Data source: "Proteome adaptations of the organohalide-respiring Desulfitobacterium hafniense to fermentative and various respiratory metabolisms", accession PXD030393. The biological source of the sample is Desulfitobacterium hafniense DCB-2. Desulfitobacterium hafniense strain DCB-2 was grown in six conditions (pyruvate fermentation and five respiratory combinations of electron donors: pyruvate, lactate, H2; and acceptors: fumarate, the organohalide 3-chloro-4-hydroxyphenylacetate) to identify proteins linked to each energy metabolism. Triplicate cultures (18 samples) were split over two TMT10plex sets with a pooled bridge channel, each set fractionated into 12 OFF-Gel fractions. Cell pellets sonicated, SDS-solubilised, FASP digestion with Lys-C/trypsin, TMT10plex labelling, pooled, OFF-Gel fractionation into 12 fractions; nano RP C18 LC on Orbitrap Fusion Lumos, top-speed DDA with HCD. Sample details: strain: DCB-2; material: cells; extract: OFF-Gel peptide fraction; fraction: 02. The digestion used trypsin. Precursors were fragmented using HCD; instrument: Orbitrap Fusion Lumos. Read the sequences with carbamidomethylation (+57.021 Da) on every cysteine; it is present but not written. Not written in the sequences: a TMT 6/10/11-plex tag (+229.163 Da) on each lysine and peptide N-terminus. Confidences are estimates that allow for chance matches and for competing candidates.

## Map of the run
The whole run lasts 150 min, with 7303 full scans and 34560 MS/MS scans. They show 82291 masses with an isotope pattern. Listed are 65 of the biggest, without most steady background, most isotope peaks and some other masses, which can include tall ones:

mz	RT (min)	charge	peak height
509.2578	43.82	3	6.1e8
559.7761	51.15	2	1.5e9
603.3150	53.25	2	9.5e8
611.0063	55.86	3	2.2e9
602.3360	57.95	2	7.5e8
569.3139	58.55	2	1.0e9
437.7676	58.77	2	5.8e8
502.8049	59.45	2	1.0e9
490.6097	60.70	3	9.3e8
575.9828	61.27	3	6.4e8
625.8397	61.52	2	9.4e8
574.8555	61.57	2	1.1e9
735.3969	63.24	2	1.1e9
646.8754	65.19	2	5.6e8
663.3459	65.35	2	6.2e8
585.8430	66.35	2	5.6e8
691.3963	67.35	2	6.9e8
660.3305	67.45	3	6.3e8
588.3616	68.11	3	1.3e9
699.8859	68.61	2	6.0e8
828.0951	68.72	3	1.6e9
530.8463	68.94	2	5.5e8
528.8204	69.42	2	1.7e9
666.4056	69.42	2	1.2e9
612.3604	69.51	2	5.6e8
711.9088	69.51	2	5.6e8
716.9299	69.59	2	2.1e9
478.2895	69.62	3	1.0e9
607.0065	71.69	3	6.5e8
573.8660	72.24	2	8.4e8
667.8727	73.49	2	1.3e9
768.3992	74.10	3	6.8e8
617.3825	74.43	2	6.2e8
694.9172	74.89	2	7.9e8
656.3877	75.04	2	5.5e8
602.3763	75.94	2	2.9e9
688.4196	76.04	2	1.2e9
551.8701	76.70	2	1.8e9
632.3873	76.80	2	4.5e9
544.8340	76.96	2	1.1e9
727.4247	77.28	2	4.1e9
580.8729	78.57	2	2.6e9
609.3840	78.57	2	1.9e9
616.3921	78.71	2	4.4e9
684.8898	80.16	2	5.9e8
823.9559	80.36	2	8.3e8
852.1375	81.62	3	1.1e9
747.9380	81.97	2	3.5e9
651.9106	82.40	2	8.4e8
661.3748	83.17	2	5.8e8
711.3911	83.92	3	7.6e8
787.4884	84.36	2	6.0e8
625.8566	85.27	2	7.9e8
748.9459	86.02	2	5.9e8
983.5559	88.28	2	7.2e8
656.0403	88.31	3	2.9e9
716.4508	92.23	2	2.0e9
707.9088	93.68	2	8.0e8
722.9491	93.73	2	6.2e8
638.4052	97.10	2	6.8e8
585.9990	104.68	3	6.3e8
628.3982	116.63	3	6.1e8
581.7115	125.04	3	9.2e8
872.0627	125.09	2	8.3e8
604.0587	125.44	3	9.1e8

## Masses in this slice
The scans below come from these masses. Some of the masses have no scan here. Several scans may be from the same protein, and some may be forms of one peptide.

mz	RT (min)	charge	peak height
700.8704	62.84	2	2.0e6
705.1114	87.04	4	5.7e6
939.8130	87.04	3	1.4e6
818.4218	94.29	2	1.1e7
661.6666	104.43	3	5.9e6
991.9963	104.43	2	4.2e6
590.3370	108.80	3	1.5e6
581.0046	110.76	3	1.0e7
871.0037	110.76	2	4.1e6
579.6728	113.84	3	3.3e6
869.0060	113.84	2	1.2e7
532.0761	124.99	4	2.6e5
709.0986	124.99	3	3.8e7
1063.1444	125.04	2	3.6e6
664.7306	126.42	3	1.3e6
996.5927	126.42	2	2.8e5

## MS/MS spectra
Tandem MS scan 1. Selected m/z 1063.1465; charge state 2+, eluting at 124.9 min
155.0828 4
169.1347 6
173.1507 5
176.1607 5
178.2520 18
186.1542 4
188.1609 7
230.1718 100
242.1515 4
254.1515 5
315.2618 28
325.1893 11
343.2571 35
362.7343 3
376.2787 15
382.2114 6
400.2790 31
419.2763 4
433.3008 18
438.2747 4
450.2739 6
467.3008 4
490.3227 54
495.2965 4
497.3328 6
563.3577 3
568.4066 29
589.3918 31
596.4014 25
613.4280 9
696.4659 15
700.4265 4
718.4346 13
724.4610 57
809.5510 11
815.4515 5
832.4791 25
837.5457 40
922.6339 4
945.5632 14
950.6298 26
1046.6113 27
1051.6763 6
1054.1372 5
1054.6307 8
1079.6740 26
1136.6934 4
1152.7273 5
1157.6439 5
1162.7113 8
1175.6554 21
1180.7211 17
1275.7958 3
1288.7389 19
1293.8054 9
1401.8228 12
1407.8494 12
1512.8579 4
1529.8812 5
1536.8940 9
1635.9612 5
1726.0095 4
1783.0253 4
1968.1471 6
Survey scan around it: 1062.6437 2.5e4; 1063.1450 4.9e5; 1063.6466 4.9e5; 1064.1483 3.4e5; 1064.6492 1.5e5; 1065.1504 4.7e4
Candidate: LGPVQLLETLNEVGGK
Confidence in the match: very strong, 99%
From: Argininosuccinate synthase (argG, B8FWX2)
Fragment annotation:
| m/z | ion |
|---|---|
| 230.17 | intact tag |
| 724.46 | b5 |
| 490.32 | y3 |
| 837.55 | b6 |
| 343.26 | b1 |
| 400.28 | b2 |
| 589.39 | y4 |
| 568.41 | a4 |
| 315.26 | a1 |
| 1046.61 | y8 |
| 1079.67 | b8 |
| 950.63 | b7 |
| 832.48 | y6 |
| 596.40 | b4 |
| 1175.66 | y9 |
| 1288.74 | y10 |
| 433.30 | y2 |
| 1180.72 | b9 |
| 696.47 | a5 |
| 376.28 | y1 |
| 945.56 | y7 |
| 718.43 | y5 |
| 1401.82 | y11 |
| 1407.85 | b11 |
| 325.19 | internal PVQ |
| 809.55 | a6 |
| 1293.81 | b10 |
| 1536.89 | b12 |
| 1054.63 | precursor-17^2 |
| 1162.71 | b9-18 |
| 382.21 | internal GPVQ |
| 497.33 | b3 |
| 1051.68 | a8 |
| 1054.14 | precursor-18^2 |
| 1529.88 | y12 |
| 1157.64 | y9-18 |
| 1635.96 | b13 |
| 254.15 | internal GPV |
| 1152.73 | a9 |
| 815.45 | y6-17 |
| 155.08 | internal GP |
| 1726.01 | y14 |
| 700.43 | y5-18 |
| 922.63 | a7 |
| 438.27 | internal PVQL |
| 1512.86 | y12-17 |
| 1783.03 | y15 |
| 242.15 | internal QL |
| 1275.80 | b10-18 |

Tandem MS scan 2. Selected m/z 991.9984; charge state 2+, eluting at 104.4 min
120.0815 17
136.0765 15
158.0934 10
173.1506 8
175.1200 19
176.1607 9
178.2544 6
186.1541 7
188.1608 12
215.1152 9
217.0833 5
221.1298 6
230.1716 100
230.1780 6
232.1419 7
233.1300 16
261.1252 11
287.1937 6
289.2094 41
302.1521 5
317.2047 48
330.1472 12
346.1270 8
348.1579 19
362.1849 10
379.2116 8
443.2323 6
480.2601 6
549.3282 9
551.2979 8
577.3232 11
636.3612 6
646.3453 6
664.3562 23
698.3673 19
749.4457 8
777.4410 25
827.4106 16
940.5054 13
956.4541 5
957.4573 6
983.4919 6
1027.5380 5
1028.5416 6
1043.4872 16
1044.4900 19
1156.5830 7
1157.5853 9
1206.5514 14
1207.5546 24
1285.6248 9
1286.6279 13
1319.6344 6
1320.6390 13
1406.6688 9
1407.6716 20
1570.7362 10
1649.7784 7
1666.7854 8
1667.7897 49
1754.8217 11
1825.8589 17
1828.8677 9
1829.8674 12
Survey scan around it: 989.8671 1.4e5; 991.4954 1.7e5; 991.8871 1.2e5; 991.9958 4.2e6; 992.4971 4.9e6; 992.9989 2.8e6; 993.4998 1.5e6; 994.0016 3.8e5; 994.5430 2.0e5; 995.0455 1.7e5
Candidate: SPYSLYSEEFATFGR
Confidence in the match: very strong, 99%
From: Argininosuccinate synthase (argG, B8FWX2)
Fragment annotation:
| m/z | ion |
|---|---|
| 230.17 | intact tag |
| 317.20 | b1 |
| 289.21 | a1 |
| 777.44 | b5 |
| 664.36 | b4 |
| 698.37 | y6 |
| 348.16 | internal PYS |
| 175.12 | y1 |
| 1044.49 | y9+i |
| 120.08 | F immonium |
| 233.13 | internal PY-28 |
| 827.41 | y7 |
| 1043.49 | y9 |
| 136.08 | Y immonium |
| 1206.55 | y10 |
| 940.51 | b6 |
| 1286.63 | b9+i |
| 330.15 | internal PYS-18 |
| 577.32 | b3 |
| 261.13 | internal PY |
| 158.09 | y1-17 |
| 362.18 | y3-17 |
| 1406.67 | y12 |
| 549.33 | a3 |
| 1285.62 | b9 |
| 1157.59 | b8+i |
| 215.12 | y2-17 |
| 379.21 | y3 |
| 346.13 | internal SEE |
| 1666.79 | y14 |
| 551.30 | y5 |
| 749.45 | a5 |
| 232.14 | y2 |
| 1156.58 | b8 |
| 636.36 | a4 |
| 480.26 | y4 |
| 1028.54 | b7+i |
| 1319.63 | y11 |
| 983.49 | precursor-17^2 |
| 957.46 | y8+i |
| 646.35 | b4-18 |
| 956.45 | y8 |
| 217.08 | internal SE |
| 1027.54 | b7 |

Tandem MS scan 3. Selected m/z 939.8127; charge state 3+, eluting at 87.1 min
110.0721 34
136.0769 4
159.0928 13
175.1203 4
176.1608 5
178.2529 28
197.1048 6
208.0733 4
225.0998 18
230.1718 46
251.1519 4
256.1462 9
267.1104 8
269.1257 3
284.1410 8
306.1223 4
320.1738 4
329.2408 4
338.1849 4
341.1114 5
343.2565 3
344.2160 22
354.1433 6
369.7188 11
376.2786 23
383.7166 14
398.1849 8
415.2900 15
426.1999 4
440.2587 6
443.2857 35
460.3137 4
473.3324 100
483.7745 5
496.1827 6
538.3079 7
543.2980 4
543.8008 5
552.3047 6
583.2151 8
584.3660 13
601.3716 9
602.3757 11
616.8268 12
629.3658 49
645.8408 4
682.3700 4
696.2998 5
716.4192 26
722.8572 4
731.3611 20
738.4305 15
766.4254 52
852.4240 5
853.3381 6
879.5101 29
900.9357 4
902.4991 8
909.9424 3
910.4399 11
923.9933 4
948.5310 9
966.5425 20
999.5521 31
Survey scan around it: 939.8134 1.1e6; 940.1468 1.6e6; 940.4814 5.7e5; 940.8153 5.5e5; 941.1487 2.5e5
Candidate: NVWHLSHEGGDLEDPWNEPK
Confidence in the match: very strong, 99%
From: Argininosuccinate synthase (argG, B8FWX2)
Fragment annotation:
| m/z | ion |
|---|---|
| 473.33 | y2 |
| 766.43 | b4 |
| 629.37 | b3 |
| 230.17 | intact tag |
| 443.29 | b2 |
| 110.07 | H immonium |
| 999.55 | y6 |
| 879.51 | b5 |
| 716.42 | y4 |
| 376.28 | y1 |
| 344.22 | b1 |
| 731.36 | b11^2 |
| 966.54 | b6 |
| 225.10 | internal SH |
| 415.29 | a2 |
| 738.43 | a4 |
| 383.72 | b4^2 |
| 159.09 | W immonium |
| 584.37 | y3-18 |
| 616.83 | b8^2 |
| 602.38 | y3 |
| 601.37 | a3 |
| 948.53 | b6-18 |
| 256.15 | internal PW-28 |
| 902.50 | y5 |
| 284.14 | internal PW |
| 267.11 | internal HE |
| 398.18 | internal PWN |
| 552.30 | b7^2 |
| 197.10 | internal SH-28 |
| 354.14 | internal SHE |
| 440.26 | b5^2 |
| 483.77 | b6^2 |
| 543.80 | b7-18^2+i |
| 852.42 | b13^2 |
| 900.94 | b14-18^2 |
| 338.18 | internal HLS |
| 543.30 | b7-18^2 |
| 251.15 | internal HL |
| 320.17 | internal HLS-18 |
| 909.94 | b14^2 |

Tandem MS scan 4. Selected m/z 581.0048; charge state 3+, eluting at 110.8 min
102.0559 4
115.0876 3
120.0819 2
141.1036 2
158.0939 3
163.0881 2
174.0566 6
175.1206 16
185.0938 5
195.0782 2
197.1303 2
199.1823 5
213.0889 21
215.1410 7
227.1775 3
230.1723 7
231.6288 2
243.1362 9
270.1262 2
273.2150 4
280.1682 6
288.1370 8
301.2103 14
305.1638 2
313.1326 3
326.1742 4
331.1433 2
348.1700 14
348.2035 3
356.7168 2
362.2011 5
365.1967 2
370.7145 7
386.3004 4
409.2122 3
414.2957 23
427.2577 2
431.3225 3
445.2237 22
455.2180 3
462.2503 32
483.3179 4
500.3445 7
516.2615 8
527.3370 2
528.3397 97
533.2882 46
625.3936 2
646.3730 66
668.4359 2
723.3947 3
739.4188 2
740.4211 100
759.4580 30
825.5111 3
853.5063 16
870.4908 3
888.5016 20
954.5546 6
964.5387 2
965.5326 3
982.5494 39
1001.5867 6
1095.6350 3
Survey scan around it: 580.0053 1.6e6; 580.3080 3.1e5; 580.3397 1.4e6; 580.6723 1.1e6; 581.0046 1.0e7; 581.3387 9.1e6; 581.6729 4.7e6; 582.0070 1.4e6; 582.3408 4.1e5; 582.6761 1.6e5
Candidate: ALNPDLEIIAPW[+3.9949]R
Confidence in the match: strong, 90%
From: Argininosuccinate synthase (argG, B8FWX2)
Fragment annotation:
| m/z | ion |
|---|---|
| 740.42 | b5 |
| 528.34 | b3 |
| 646.37 | y5 |
| 533.29 | y4 |
| 982.55 | b7 |
| 462.25 | y3 |
| 759.46 | y6 |
| 414.30 | b2 |
| 445.22 | y3-17 |
| 213.09 | internal PD |
| 888.50 | y7 |
| 175.12 | y1 |
| 853.51 | b6 |
| 301.21 | b1 |
| 348.17 | y2-17 |
| 243.14 | internal LE |
| 288.14 | internal PW[+3.9949] |
| 516.26 | y4-17 |
| 500.34 | a3 |
| 215.14 | internal LE-28 |
| 230.17 | intact tag |
| 1001.59 | y8 |
| 954.55 | a7 |
| 185.09 | internal PD-28 |
| 199.18 | internal II-28 |
| 273.22 | a1 |
| 326.17 | internal PDL |
| 386.30 | a2 |
| 102.06 | E immonium |
| 870.49 | y7-18 |
| 455.22 | internal PDLE |
| 1095.64 | b8 |
| 825.51 | a6 |
| 723.39 | b5-17 |
| 227.18 | internal II |
| 158.09 | y1-17 |
| 231.63 | y3^2 |
| 365.20 | y2 |
| 427.26 | internal EIIA |
| 625.39 | b4 |
| 964.54 | b7-18 |

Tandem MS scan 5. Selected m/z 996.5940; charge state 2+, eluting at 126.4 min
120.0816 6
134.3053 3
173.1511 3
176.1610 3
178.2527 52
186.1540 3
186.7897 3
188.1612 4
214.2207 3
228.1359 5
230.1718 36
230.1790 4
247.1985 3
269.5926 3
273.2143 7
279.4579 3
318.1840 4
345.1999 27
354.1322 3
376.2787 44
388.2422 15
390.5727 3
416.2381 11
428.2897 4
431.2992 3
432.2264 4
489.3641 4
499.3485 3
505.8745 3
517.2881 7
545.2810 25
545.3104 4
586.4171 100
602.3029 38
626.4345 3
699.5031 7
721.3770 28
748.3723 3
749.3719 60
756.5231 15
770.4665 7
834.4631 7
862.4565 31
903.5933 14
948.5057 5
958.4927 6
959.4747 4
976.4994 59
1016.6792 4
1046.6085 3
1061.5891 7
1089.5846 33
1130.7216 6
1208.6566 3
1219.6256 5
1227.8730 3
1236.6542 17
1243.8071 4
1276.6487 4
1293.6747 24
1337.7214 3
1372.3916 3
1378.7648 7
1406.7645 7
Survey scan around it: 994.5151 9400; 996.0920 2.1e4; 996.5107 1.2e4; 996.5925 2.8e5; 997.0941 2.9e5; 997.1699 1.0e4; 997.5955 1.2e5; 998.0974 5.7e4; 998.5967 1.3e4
Candidate: DAEGFINLFGLPLK
Confidence in the match: very strong, 99%
From: Argininosuccinate synthase (argG, B8FWX2)
Fragment annotation:
| m/z | ion |
|---|---|
| 586.42 | y3 |
| 749.37 | b5 |
| 976.50 | b7 |
| 376.28 | y1 |
| 602.30 | b4 |
| 230.17 | intact tag |
| 1089.58 | b8 |
| 862.46 | b6 |
| 721.38 | a5 |
| 345.20 | b1 |
| 545.28 | b3 |
| 1293.67 | b10 |
| 1236.65 | b9 |
| 388.24 | a2 |
| 756.52 | y5 |
| 903.59 | y6 |
| 416.24 | b2 |
| 1061.59 | a8 |
| 1406.76 | b11 |
| 834.46 | a6 |
| 1378.76 | a11 |
| 699.50 | y4 |
| 517.29 | a3 |
| 1130.72 | y8 |
| 120.08 | F immonium |
| 958.49 | b7-18 |
| 228.14 | internal IN |
| 948.51 | a7 |
| 1219.63 | b9-17 |
| 1243.81 | y9 |
| 489.36 | y2 |
| 959.47 | b7-17 |
| 318.18 | internal GFI |
| 1016.68 | y7 |
| 1276.65 | b10-17 |
| 432.23 | internal GFIN |
| 1208.66 | a9 |

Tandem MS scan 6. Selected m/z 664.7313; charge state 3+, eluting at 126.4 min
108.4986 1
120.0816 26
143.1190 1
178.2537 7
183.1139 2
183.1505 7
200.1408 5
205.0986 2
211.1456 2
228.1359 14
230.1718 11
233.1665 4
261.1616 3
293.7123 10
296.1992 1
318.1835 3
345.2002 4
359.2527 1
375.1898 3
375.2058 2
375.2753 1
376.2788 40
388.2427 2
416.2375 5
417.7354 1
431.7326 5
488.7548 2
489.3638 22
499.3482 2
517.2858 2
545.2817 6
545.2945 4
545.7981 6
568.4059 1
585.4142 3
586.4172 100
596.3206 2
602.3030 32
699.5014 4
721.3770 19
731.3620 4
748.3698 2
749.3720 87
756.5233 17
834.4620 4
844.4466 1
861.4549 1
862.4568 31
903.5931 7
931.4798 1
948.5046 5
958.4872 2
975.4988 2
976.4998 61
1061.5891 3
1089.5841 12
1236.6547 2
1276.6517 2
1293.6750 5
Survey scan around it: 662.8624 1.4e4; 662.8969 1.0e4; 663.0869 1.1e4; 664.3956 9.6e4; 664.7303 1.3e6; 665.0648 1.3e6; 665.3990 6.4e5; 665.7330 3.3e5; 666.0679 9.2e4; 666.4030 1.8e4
The same neutral mass as scan 5, at another charge and at about the same time. The peaks in common include scan 5's b9, b10, y1, y2, y3, y4, y5 and y6.
Candidate: DAEGFINLFGLPLK
Confidence in the match: very strong, 99%
From: Argininosuccinate synthase (argG, B8FWX2)
Fragment annotation:
| m/z | ion |
|---|---|
| 586.42 | y3 |
| 749.37 | b5 |
| 976.50 | b7 |
| 376.28 | y1 |
| 602.30 | b4 |
| 862.46 | b6 |
| 120.08 | F immonium |
| 489.36 | y2 |
| 721.38 | a5 |
| 756.52 | y5 |
| 228.14 | internal IN |
| 1089.58 | b8 |
| 230.17 | intact tag |
| 293.71 | y3^2 |
| 903.59 | y6 |
| 183.15 | internal LP-28 |
| 545.28 | b3 |
| 200.14 | internal IN-28 |
| 1293.68 | b10 |
| 948.50 | a7 |
| 416.24 | b2 |
| 834.46 | a6 |
| 699.50 | y4 |
| 731.36 | b5-18 |
| 233.17 | internal FI-28 |
| 345.20 | b1 |
| 318.18 | internal GFI |
| 261.16 | internal FI |
| 1061.59 | a8 |
| 1236.65 | b9 |
| 211.15 | internal LP |
| 205.10 | internal GF |
| 517.29 | a3 |
| 375.21 | internal FIN |
| 388.24 | a2 |
| 958.49 | b7-18 |
| 1276.65 | b10-17 |
| 568.41 | y3-18 |
| 359.25 | y1-17 |
| 844.45 | b6-18 |

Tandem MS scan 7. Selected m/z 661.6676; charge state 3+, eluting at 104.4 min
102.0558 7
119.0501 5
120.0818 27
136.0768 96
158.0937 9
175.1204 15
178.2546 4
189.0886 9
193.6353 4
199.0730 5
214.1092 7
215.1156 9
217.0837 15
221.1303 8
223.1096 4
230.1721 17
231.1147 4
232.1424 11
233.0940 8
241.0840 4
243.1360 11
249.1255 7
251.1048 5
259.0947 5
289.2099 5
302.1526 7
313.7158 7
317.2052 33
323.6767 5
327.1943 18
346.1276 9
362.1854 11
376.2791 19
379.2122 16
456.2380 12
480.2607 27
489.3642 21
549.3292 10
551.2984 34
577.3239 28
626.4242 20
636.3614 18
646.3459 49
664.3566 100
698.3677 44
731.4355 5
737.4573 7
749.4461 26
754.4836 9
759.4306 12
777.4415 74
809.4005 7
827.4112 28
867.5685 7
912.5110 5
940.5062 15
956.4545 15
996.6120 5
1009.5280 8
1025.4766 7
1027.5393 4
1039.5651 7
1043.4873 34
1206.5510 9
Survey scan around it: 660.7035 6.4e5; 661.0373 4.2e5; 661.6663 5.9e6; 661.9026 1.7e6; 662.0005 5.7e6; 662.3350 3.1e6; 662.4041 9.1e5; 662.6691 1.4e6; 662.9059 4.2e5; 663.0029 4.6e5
The same neutral mass as scan 2, in a different charge state and at about the same time. Shared peaks include scan 2's y3, y4, y5, y6, y7, y8, y9 and y10.
Candidate: SPYSLYSEEFATFGR
Confidence in the match: very strong, 99%
From: Argininosuccinate synthase (argG, B8FWX2)
Fragment annotation:
| m/z | ion |
|---|---|
| 664.36 | b4 |
| 136.08 | Y immonium |
| 777.44 | b5 |
| 646.35 | b4-18 |
| 698.37 | y6 |
| 551.30 | y5 |
| 1043.49 | y9 |
| 317.21 | b1 |
| 577.32 | b3 |
| 827.41 | y7 |
| 120.08 | F immonium |
| 480.26 | y4 |
| 749.45 | a5 |
| 636.36 | a4 |
| 230.17 | intact tag |
| 379.21 | y3 |
| 940.51 | b6 |
| 217.08 | internal SE |
| 175.12 | y1 |
| 956.45 | y8 |
| 759.43 | b5-18 |
| 232.14 | y2 |
| 362.19 | y3-17 |
| 549.33 | a3 |
| 215.12 | y2-17 |
| 189.09 | internal SE-28 |
| 1206.55 | y10 |
| 346.13 | internal SEE |
| 158.09 | y1-17 |
| 1009.53 | b7-18 |
| 221.13 | internal TF-28 |
| 233.09 | internal YS-18 |
| 809.40 | y7-18 |
| 102.06 | E immonium |
| 249.13 | internal TF |
| 1025.48 | y9-18 |
| 289.21 | a1 |
| 259.09 | internal EE |
| 199.07 | internal SE-18 |
| 912.51 | a6 |
| 251.10 | internal YS |
| 1027.54 | b7 |
| 241.08 | internal EE-18 |
| 223.11 | internal YS-28 |
| 231.11 | internal TF-18 |

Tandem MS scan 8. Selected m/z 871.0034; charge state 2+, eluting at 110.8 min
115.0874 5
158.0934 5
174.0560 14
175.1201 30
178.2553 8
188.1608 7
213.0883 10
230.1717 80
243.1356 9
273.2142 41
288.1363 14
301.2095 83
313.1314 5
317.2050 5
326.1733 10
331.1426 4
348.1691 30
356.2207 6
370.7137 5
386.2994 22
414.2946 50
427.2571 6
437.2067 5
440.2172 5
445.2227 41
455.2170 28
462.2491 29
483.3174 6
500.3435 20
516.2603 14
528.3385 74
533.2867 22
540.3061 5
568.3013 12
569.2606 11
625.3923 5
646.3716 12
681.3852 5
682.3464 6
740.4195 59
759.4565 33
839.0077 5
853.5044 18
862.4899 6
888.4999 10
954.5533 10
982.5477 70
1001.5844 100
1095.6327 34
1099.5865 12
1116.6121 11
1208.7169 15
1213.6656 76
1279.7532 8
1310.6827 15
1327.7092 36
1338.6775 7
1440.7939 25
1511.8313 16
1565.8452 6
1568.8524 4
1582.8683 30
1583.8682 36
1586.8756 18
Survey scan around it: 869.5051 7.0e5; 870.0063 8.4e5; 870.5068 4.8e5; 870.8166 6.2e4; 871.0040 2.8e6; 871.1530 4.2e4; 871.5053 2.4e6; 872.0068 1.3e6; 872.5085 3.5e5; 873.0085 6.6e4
Same neutral mass as scan 4, in a different charge state and at about the same time. Recurring here: scan 4's b8, y1, y3, y4, y5, y6, y7 and y8.
Candidate: ALNPDLEIIAPW[+3.9949]R
Confidence in the match: strong, 90%
From: Argininosuccinate synthase (argG, B8FWX2)
Fragment annotation:
| m/z | ion |
|---|---|
| 1001.58 | y8 |
| 301.21 | b1 |
| 230.17 | intact tag |
| 1213.67 | y10 |
| 528.34 | b3 |
| 982.55 | b7 |
| 740.42 | b5 |
| 414.29 | b2 |
| 445.22 | y3-17 |
| 273.21 | a1 |
| 1327.71 | y11 |
| 1095.63 | b8 |
| 759.46 | y6 |
| 175.12 | y1 |
| 348.17 | y2-17 |
| 462.25 | y3 |
| 455.22 | internal PDLE |
| 1440.79 | y12 |
| 533.29 | y4 |
| 386.30 | a2 |
| 500.34 | a3 |
| 853.50 | b6 |
| 1208.72 | b9 |
| 1310.68 | y11-17 |
| 516.26 | y4-17 |
| 288.14 | internal PW[+3.9949] |
| 646.37 | y5 |
| 568.30 | internal PDLEI |
| 1099.59 | y9-17 |
| 1116.61 | y9 |
| 213.09 | internal PD |
| 954.55 | a7 |
| 888.50 | y7 |
| 326.17 | internal PDL |
| 243.14 | internal LE |
| 1279.75 | b10 |
| 862.49 | precursor-17^2 |
| 427.26 | internal EIIA |
| 356.22 | internal LEI |
| 440.22 | internal LNPD |
| 681.39 | internal PDLEII |
| 625.39 | b4 |
| 158.09 | y1-17 |

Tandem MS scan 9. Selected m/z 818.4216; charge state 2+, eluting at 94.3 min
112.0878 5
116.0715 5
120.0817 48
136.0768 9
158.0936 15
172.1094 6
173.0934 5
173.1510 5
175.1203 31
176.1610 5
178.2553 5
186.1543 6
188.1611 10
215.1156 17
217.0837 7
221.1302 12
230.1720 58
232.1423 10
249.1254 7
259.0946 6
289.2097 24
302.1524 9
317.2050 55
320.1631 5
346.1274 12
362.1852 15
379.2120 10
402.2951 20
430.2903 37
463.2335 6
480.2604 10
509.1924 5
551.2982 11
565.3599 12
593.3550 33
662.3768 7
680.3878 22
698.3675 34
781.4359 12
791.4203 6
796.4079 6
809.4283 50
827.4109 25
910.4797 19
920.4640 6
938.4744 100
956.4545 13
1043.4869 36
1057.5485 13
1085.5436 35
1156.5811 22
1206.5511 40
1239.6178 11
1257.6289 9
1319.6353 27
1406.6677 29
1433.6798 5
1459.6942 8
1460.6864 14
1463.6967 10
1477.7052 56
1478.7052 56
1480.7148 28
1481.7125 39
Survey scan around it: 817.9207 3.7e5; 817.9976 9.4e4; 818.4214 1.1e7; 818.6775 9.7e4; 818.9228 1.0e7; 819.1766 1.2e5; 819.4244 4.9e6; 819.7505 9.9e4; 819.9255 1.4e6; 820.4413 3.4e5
Relative to scan 7, the neutral mass is about 347.15 Da lighter. Recurring here: that scan's y3, y4, y5, y6, y7, y8, y9 and y10. Moved by the same mass: that scan's b5 to 430.29 (b2 here), b6 to 593.36 (b3 here), b7 to 680.39 (b4 here).
Candidate: SLYSEEFATFGR
Confidence in the match: very strong, 99%
From: Argininosuccinate synthase (argG, B8FWX2)
Fragment annotation:
| m/z | ion |
|---|---|
| 938.47 | b6 |
| 230.17 | intact tag |
| 317.21 | b1 |
| 809.43 | b5 |
| 120.08 | F immonium |
| 1206.55 | y10 |
| 430.29 | b2 |
| 1043.49 | y9 |
| 1085.54 | b7 |
| 698.37 | y6 |
| 593.36 | b3 |
| 175.12 | y1 |
| 1319.64 | y11 |
| 827.41 | y7 |
| 289.21 | a1 |
| 680.39 | b4 |
| 1156.58 | b8 |
| 402.30 | a2 |
| 910.48 | a6 |
| 215.12 | y2-17 |
| 158.09 | y1-17 |
| 362.19 | y3-17 |
| 1057.55 | a7 |
| 956.45 | y8 |
| 346.13 | internal SEE |
| 781.44 | a5 |
| 221.13 | internal TF-28 |
| 565.36 | a3 |
| 1239.62 | b9-18 |
| 551.30 | y5 |
| 379.21 | y3 |
| 480.26 | y4 |
| 232.14 | y2 |
| 136.08 | Y immonium |
| 302.15 | internal FAT-18 |
| 1257.63 | b9 |
| 249.13 | internal TF |
| 662.38 | b4-18 |
| 217.08 | internal SE |
| 259.09 | internal EE |
| 920.46 | b6-18 |
| 791.42 | b5-18 |
| 463.23 | y4-17 |
| 112.09 | R-17 immonium |
| 320.16 | internal FAT |
| 509.19 | internal YSEE |
| 173.09 | internal AT |

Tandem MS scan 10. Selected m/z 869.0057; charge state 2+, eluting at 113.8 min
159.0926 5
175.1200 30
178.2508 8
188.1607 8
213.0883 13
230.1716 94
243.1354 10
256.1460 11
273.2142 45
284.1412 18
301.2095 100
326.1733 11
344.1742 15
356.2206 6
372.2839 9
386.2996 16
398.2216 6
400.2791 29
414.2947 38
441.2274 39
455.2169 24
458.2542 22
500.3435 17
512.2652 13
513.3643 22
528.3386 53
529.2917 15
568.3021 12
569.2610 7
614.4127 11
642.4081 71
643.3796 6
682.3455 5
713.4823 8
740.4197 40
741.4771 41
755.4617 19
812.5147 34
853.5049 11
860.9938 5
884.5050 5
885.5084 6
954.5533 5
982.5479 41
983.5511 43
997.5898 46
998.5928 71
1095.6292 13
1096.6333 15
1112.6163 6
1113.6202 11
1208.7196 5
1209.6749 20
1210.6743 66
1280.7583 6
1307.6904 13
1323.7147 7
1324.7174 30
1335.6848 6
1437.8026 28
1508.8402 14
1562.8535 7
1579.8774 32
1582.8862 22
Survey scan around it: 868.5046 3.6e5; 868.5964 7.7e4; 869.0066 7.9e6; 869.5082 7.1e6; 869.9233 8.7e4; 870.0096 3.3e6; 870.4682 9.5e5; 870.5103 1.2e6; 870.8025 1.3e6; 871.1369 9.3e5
Against scan 8, the neutral mass is about 4.00 Da lighter. Shared peaks include scan 8's b2, b3, b5, b6, b7, b8, b9 and y1. Moved by the same mass: scan 8's y3 to 458.25, y4 to 529.29, y6 to 755.46, y7 to 884.51, y8 to 997.59.
Candidate: ALNPDLEIIAPWR
Confidence in the match: very strong, 99%
From: Argininosuccinate synthase (argG, B8FWX2)
Fragment annotation:
| m/z | ion |
|---|---|
| 301.21 | b1 |
| 230.17 | intact tag |
| 528.34 | b3 |
| 997.59 | y8 |
| 273.21 | a1 |
| 983.55 | b7+i |
| 982.55 | b7 |
| 740.42 | b5 |
| 441.23 | y3-17 |
| 414.29 | b2 |
| 175.12 | y1 |
| 455.22 | internal PDLE |
| 458.25 | y3 |
| 1209.67 | y10 |
| 755.46 | y6 |
| 284.14 | internal PW |
| 500.34 | a3 |
| 386.30 | a2 |
| 1096.63 | b8+i |
| 529.29 | y4 |
| 344.17 | y2-17 |
| 1095.63 | b8 |
| 213.09 | internal PD |
| 512.27 | y4-17 |
| 568.30 | internal PDLEI |
| 853.50 | b6 |
| 256.15 | internal PW-28 |
| 326.17 | internal PDL |
| 243.14 | internal LE |
| 1323.71 | y11 |
| 356.22 | internal LEI |
| 1112.62 | y9 |
| 885.51 | y7+i |
| 884.51 | y7 |
| 159.09 | W immonium |
| 954.55 | a7 |
| 1208.72 | b9 |

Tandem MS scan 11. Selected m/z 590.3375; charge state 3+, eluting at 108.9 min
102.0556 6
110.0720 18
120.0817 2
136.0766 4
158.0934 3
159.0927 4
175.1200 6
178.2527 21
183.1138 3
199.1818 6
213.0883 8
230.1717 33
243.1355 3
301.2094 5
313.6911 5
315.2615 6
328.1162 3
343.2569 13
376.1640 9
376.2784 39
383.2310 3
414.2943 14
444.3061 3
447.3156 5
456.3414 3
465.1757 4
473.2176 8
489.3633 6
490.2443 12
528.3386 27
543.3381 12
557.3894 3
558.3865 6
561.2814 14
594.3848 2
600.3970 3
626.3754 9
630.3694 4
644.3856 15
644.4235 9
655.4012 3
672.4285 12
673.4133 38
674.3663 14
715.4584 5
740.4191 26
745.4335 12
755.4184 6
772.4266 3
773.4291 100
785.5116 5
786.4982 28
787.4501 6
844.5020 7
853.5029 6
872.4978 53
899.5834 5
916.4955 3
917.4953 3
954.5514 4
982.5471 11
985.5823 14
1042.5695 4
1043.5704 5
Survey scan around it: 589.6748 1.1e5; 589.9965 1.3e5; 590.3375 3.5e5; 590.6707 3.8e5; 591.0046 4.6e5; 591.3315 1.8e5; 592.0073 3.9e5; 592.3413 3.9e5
Relative to scan 10, this peptide measures about 31.99 Da heavier. The peaks in common include that scan's b1, b2, b3, b5, b6, b7 and y1. Moved by the same mass: that scan's y3 to 490.24, y4 to 561.28, y6 to 787.45, y7 to 916.50.
Candidate: ALNPDLEIIAPW[+31.9898]R
Confidence in the match: strong, 90%
From: Argininosuccinate synthase (argG, B8FWX2)
Fragment annotation:
| m/z | ion |
|---|---|
| 230.17 | intact tag |
| 528.34 | b3 |
| 740.42 | b5 |
| 414.29 | b2 |
| 674.37 | y5 |
| 561.28 | y4 |
| 490.24 | y3 |
| 982.55 | b7 |
| 376.16 | y2-17 |
| 473.22 | y3-17 |
| 102.06 | E immonium |
| 175.12 | y1 |
| 787.45 | y6 |
| 853.50 | b6 |
| 301.21 | b1 |
| 954.55 | a7 |
| 159.09 | W immonium |
| 917.50 | y7+i |
| 916.50 | y7 |
| 158.09 | y1-17 |

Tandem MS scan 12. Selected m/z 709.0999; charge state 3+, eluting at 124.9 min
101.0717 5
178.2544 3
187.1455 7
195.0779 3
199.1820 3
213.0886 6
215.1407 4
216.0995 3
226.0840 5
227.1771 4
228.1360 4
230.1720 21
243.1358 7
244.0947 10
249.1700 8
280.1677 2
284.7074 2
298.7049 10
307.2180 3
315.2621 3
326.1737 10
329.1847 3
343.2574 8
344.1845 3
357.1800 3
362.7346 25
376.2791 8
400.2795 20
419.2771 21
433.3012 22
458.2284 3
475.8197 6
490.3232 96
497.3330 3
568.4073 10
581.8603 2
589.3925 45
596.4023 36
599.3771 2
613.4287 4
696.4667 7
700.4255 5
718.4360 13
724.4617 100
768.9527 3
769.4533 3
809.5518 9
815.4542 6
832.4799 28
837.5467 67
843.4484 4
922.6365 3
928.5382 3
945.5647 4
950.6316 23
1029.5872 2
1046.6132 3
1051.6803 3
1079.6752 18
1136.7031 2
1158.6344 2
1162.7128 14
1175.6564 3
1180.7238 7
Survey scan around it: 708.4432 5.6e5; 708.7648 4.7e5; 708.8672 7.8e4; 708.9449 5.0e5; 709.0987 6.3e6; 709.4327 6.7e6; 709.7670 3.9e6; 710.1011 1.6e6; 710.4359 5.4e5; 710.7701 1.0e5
The same neutral mass as scan 1, in a different charge state and at about the same time. Shared peaks include scan 1's y2, y3, y4, y5, y6, y7, y8 and y9.
Candidate: LGPVQLLETLNEVGGK
Confidence in the match: very strong, 99%
From: Argininosuccinate synthase (argG, B8FWX2)
Fragment annotation:
| m/z | ion |
|---|---|
| 724.46 | b5 |
| 490.32 | y3 |
| 837.55 | b6 |
| 589.39 | y4 |
| 596.40 | b4 |
| 832.48 | y6 |
| 950.63 | b7 |
| 433.30 | y2 |
| 230.17 | intact tag |
| 400.28 | b2 |
| 1079.68 | b8 |
| 1162.71 | b9-18 |
| 718.44 | y5 |
| 244.09 | internal NE |
| 568.41 | a4 |
| 326.17 | internal LET-18 |
| 809.55 | a6 |
| 376.28 | y1 |
| 343.26 | b1 |
| 1180.72 | b9 |
| 696.47 | a5 |
| 243.14 | internal LE |
| 187.15 | internal TL-28 |
| 815.45 | y6-17 |
| 700.43 | y5-18 |
| 226.08 | internal NE-18 |
| 101.07 | Q immonium |
| 945.56 | y7 |
| 215.14 | internal TL |
| 228.14 | internal VQ |
| 227.18 | internal LL |
| 199.18 | internal LL-28 |
| 1046.61 | y8 |
| 357.18 | internal LNE |
| 458.23 | internal ETLN |
| 216.10 | internal NE-28 |
| 315.26 | a1 |
| 1051.68 | a8 |
| 922.64 | a7 |
| 329.18 | internal TLN |
| 344.18 | internal LET |
| 497.33 | b3 |
| 928.54 | y7-17 |
| 1175.66 | y9 |
| 1029.59 | y8-17 |
| 1158.63 | y9-17 |

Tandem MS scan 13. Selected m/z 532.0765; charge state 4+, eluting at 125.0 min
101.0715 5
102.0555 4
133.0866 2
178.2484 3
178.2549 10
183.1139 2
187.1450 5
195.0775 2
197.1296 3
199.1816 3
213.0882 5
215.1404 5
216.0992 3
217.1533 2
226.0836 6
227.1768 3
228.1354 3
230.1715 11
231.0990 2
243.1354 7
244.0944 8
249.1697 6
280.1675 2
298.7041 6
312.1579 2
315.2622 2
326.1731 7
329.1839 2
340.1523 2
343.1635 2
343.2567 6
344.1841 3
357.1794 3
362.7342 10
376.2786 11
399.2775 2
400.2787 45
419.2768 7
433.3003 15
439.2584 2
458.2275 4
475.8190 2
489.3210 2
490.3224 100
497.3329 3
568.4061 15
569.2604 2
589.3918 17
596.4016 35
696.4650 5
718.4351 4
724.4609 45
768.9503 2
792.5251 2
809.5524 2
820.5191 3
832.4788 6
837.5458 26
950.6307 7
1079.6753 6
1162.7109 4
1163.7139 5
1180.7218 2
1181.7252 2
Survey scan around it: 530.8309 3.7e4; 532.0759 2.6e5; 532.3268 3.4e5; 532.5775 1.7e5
The same neutral mass as scan 12, in a different charge state and at about the same time. Recurring here: that scan's b8, b9, y1, y2, y3, y4, y5 and y6.
Candidate: LGPVQLLETLNEVGGK
Confidence in the match: very strong, 99%
From: Argininosuccinate synthase (argG, B8FWX2)
Fragment annotation:
| m/z | ion |
|---|---|
| 490.32 | y3 |
| 724.46 | b5 |
| 400.28 | b2 |
| 596.40 | b4 |
| 837.55 | b6 |
| 589.39 | y4 |
| 568.41 | a4 |
| 433.30 | y2 |
| 376.28 | y1 |
| 230.17 | intact tag |
| 244.09 | internal NE |
| 950.63 | b7 |
| 326.17 | internal LET-18 |
| 243.14 | internal LE |
| 343.26 | b1 |
| 832.48 | y6 |
| 1079.68 | b8 |
| 226.08 | internal NE-18 |
| 101.07 | Q immonium |
| 213.09 | internal ET-18 |
| 696.47 | a5 |
| 187.15 | internal TL-28 |
| 215.14 | internal TL |
| 1163.71 | b9-18+i |
| 1162.71 | b9-18 |
| 102.06 | E immonium |
| 718.44 | y5 |
| 458.23 | internal ETLN |
| 228.14 | internal VQ |
| 820.52 | b6-17 |
| 227.18 | internal LL |
| 199.18 | internal LL-28 |
| 357.18 | internal LNE |
| 497.33 | b3 |
| 344.18 | internal LET |
| 197.13 | internal PV |
| 216.10 | internal NE-28 |
| 217.15 | y2^2 |
| 315.26 | a1 |
| 329.18 | internal TLN |
| 1181.73 | b9+i |
| 809.55 | a6 |
| 231.10 | internal ET |
| 343.16 | internal NEV |
| 1180.72 | b9 |

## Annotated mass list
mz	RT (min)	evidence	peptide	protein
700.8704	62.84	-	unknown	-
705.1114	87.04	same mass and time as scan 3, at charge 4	NVWHLSHEGGDLEDPWNEPK	argG
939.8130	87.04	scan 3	NVWHLSHEGGDLEDPWNEPK	argG
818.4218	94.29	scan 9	SLYSEEFATFGR	argG
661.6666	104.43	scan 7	SPYSLYSEEFATFGR	argG
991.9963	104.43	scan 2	SPYSLYSEEFATFGR	argG
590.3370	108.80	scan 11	ALNPDLEIIAPW[+31.9898]R	argG
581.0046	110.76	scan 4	ALNPDLEIIAPW[+3.9949]R	argG
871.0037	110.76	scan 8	ALNPDLEIIAPW[+3.9949]R	argG
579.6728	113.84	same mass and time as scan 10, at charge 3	ALNPDLEIIAPWR	argG
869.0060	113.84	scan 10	ALNPDLEIIAPWR	argG
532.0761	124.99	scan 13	LGPVQLLETLNEVGGK	argG
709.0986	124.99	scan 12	LGPVQLLETLNEVGGK	argG
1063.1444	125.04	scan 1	LGPVQLLETLNEVGGK	argG
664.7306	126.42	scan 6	DAEGFINLFGLPLK	argG
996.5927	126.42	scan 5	DAEGFINLFGLPLK	argG

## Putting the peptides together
- Scans 1, 2, 3, 4, 5, 6, 7, 8, 9, 10, 11, 12 and 13: 6 peptides of Argininosuccinate synthase (argG, B8FWX2). These scans cover residues 132-144, 178-197, 234-249, 354-368 and 376-389 of its 401 residues.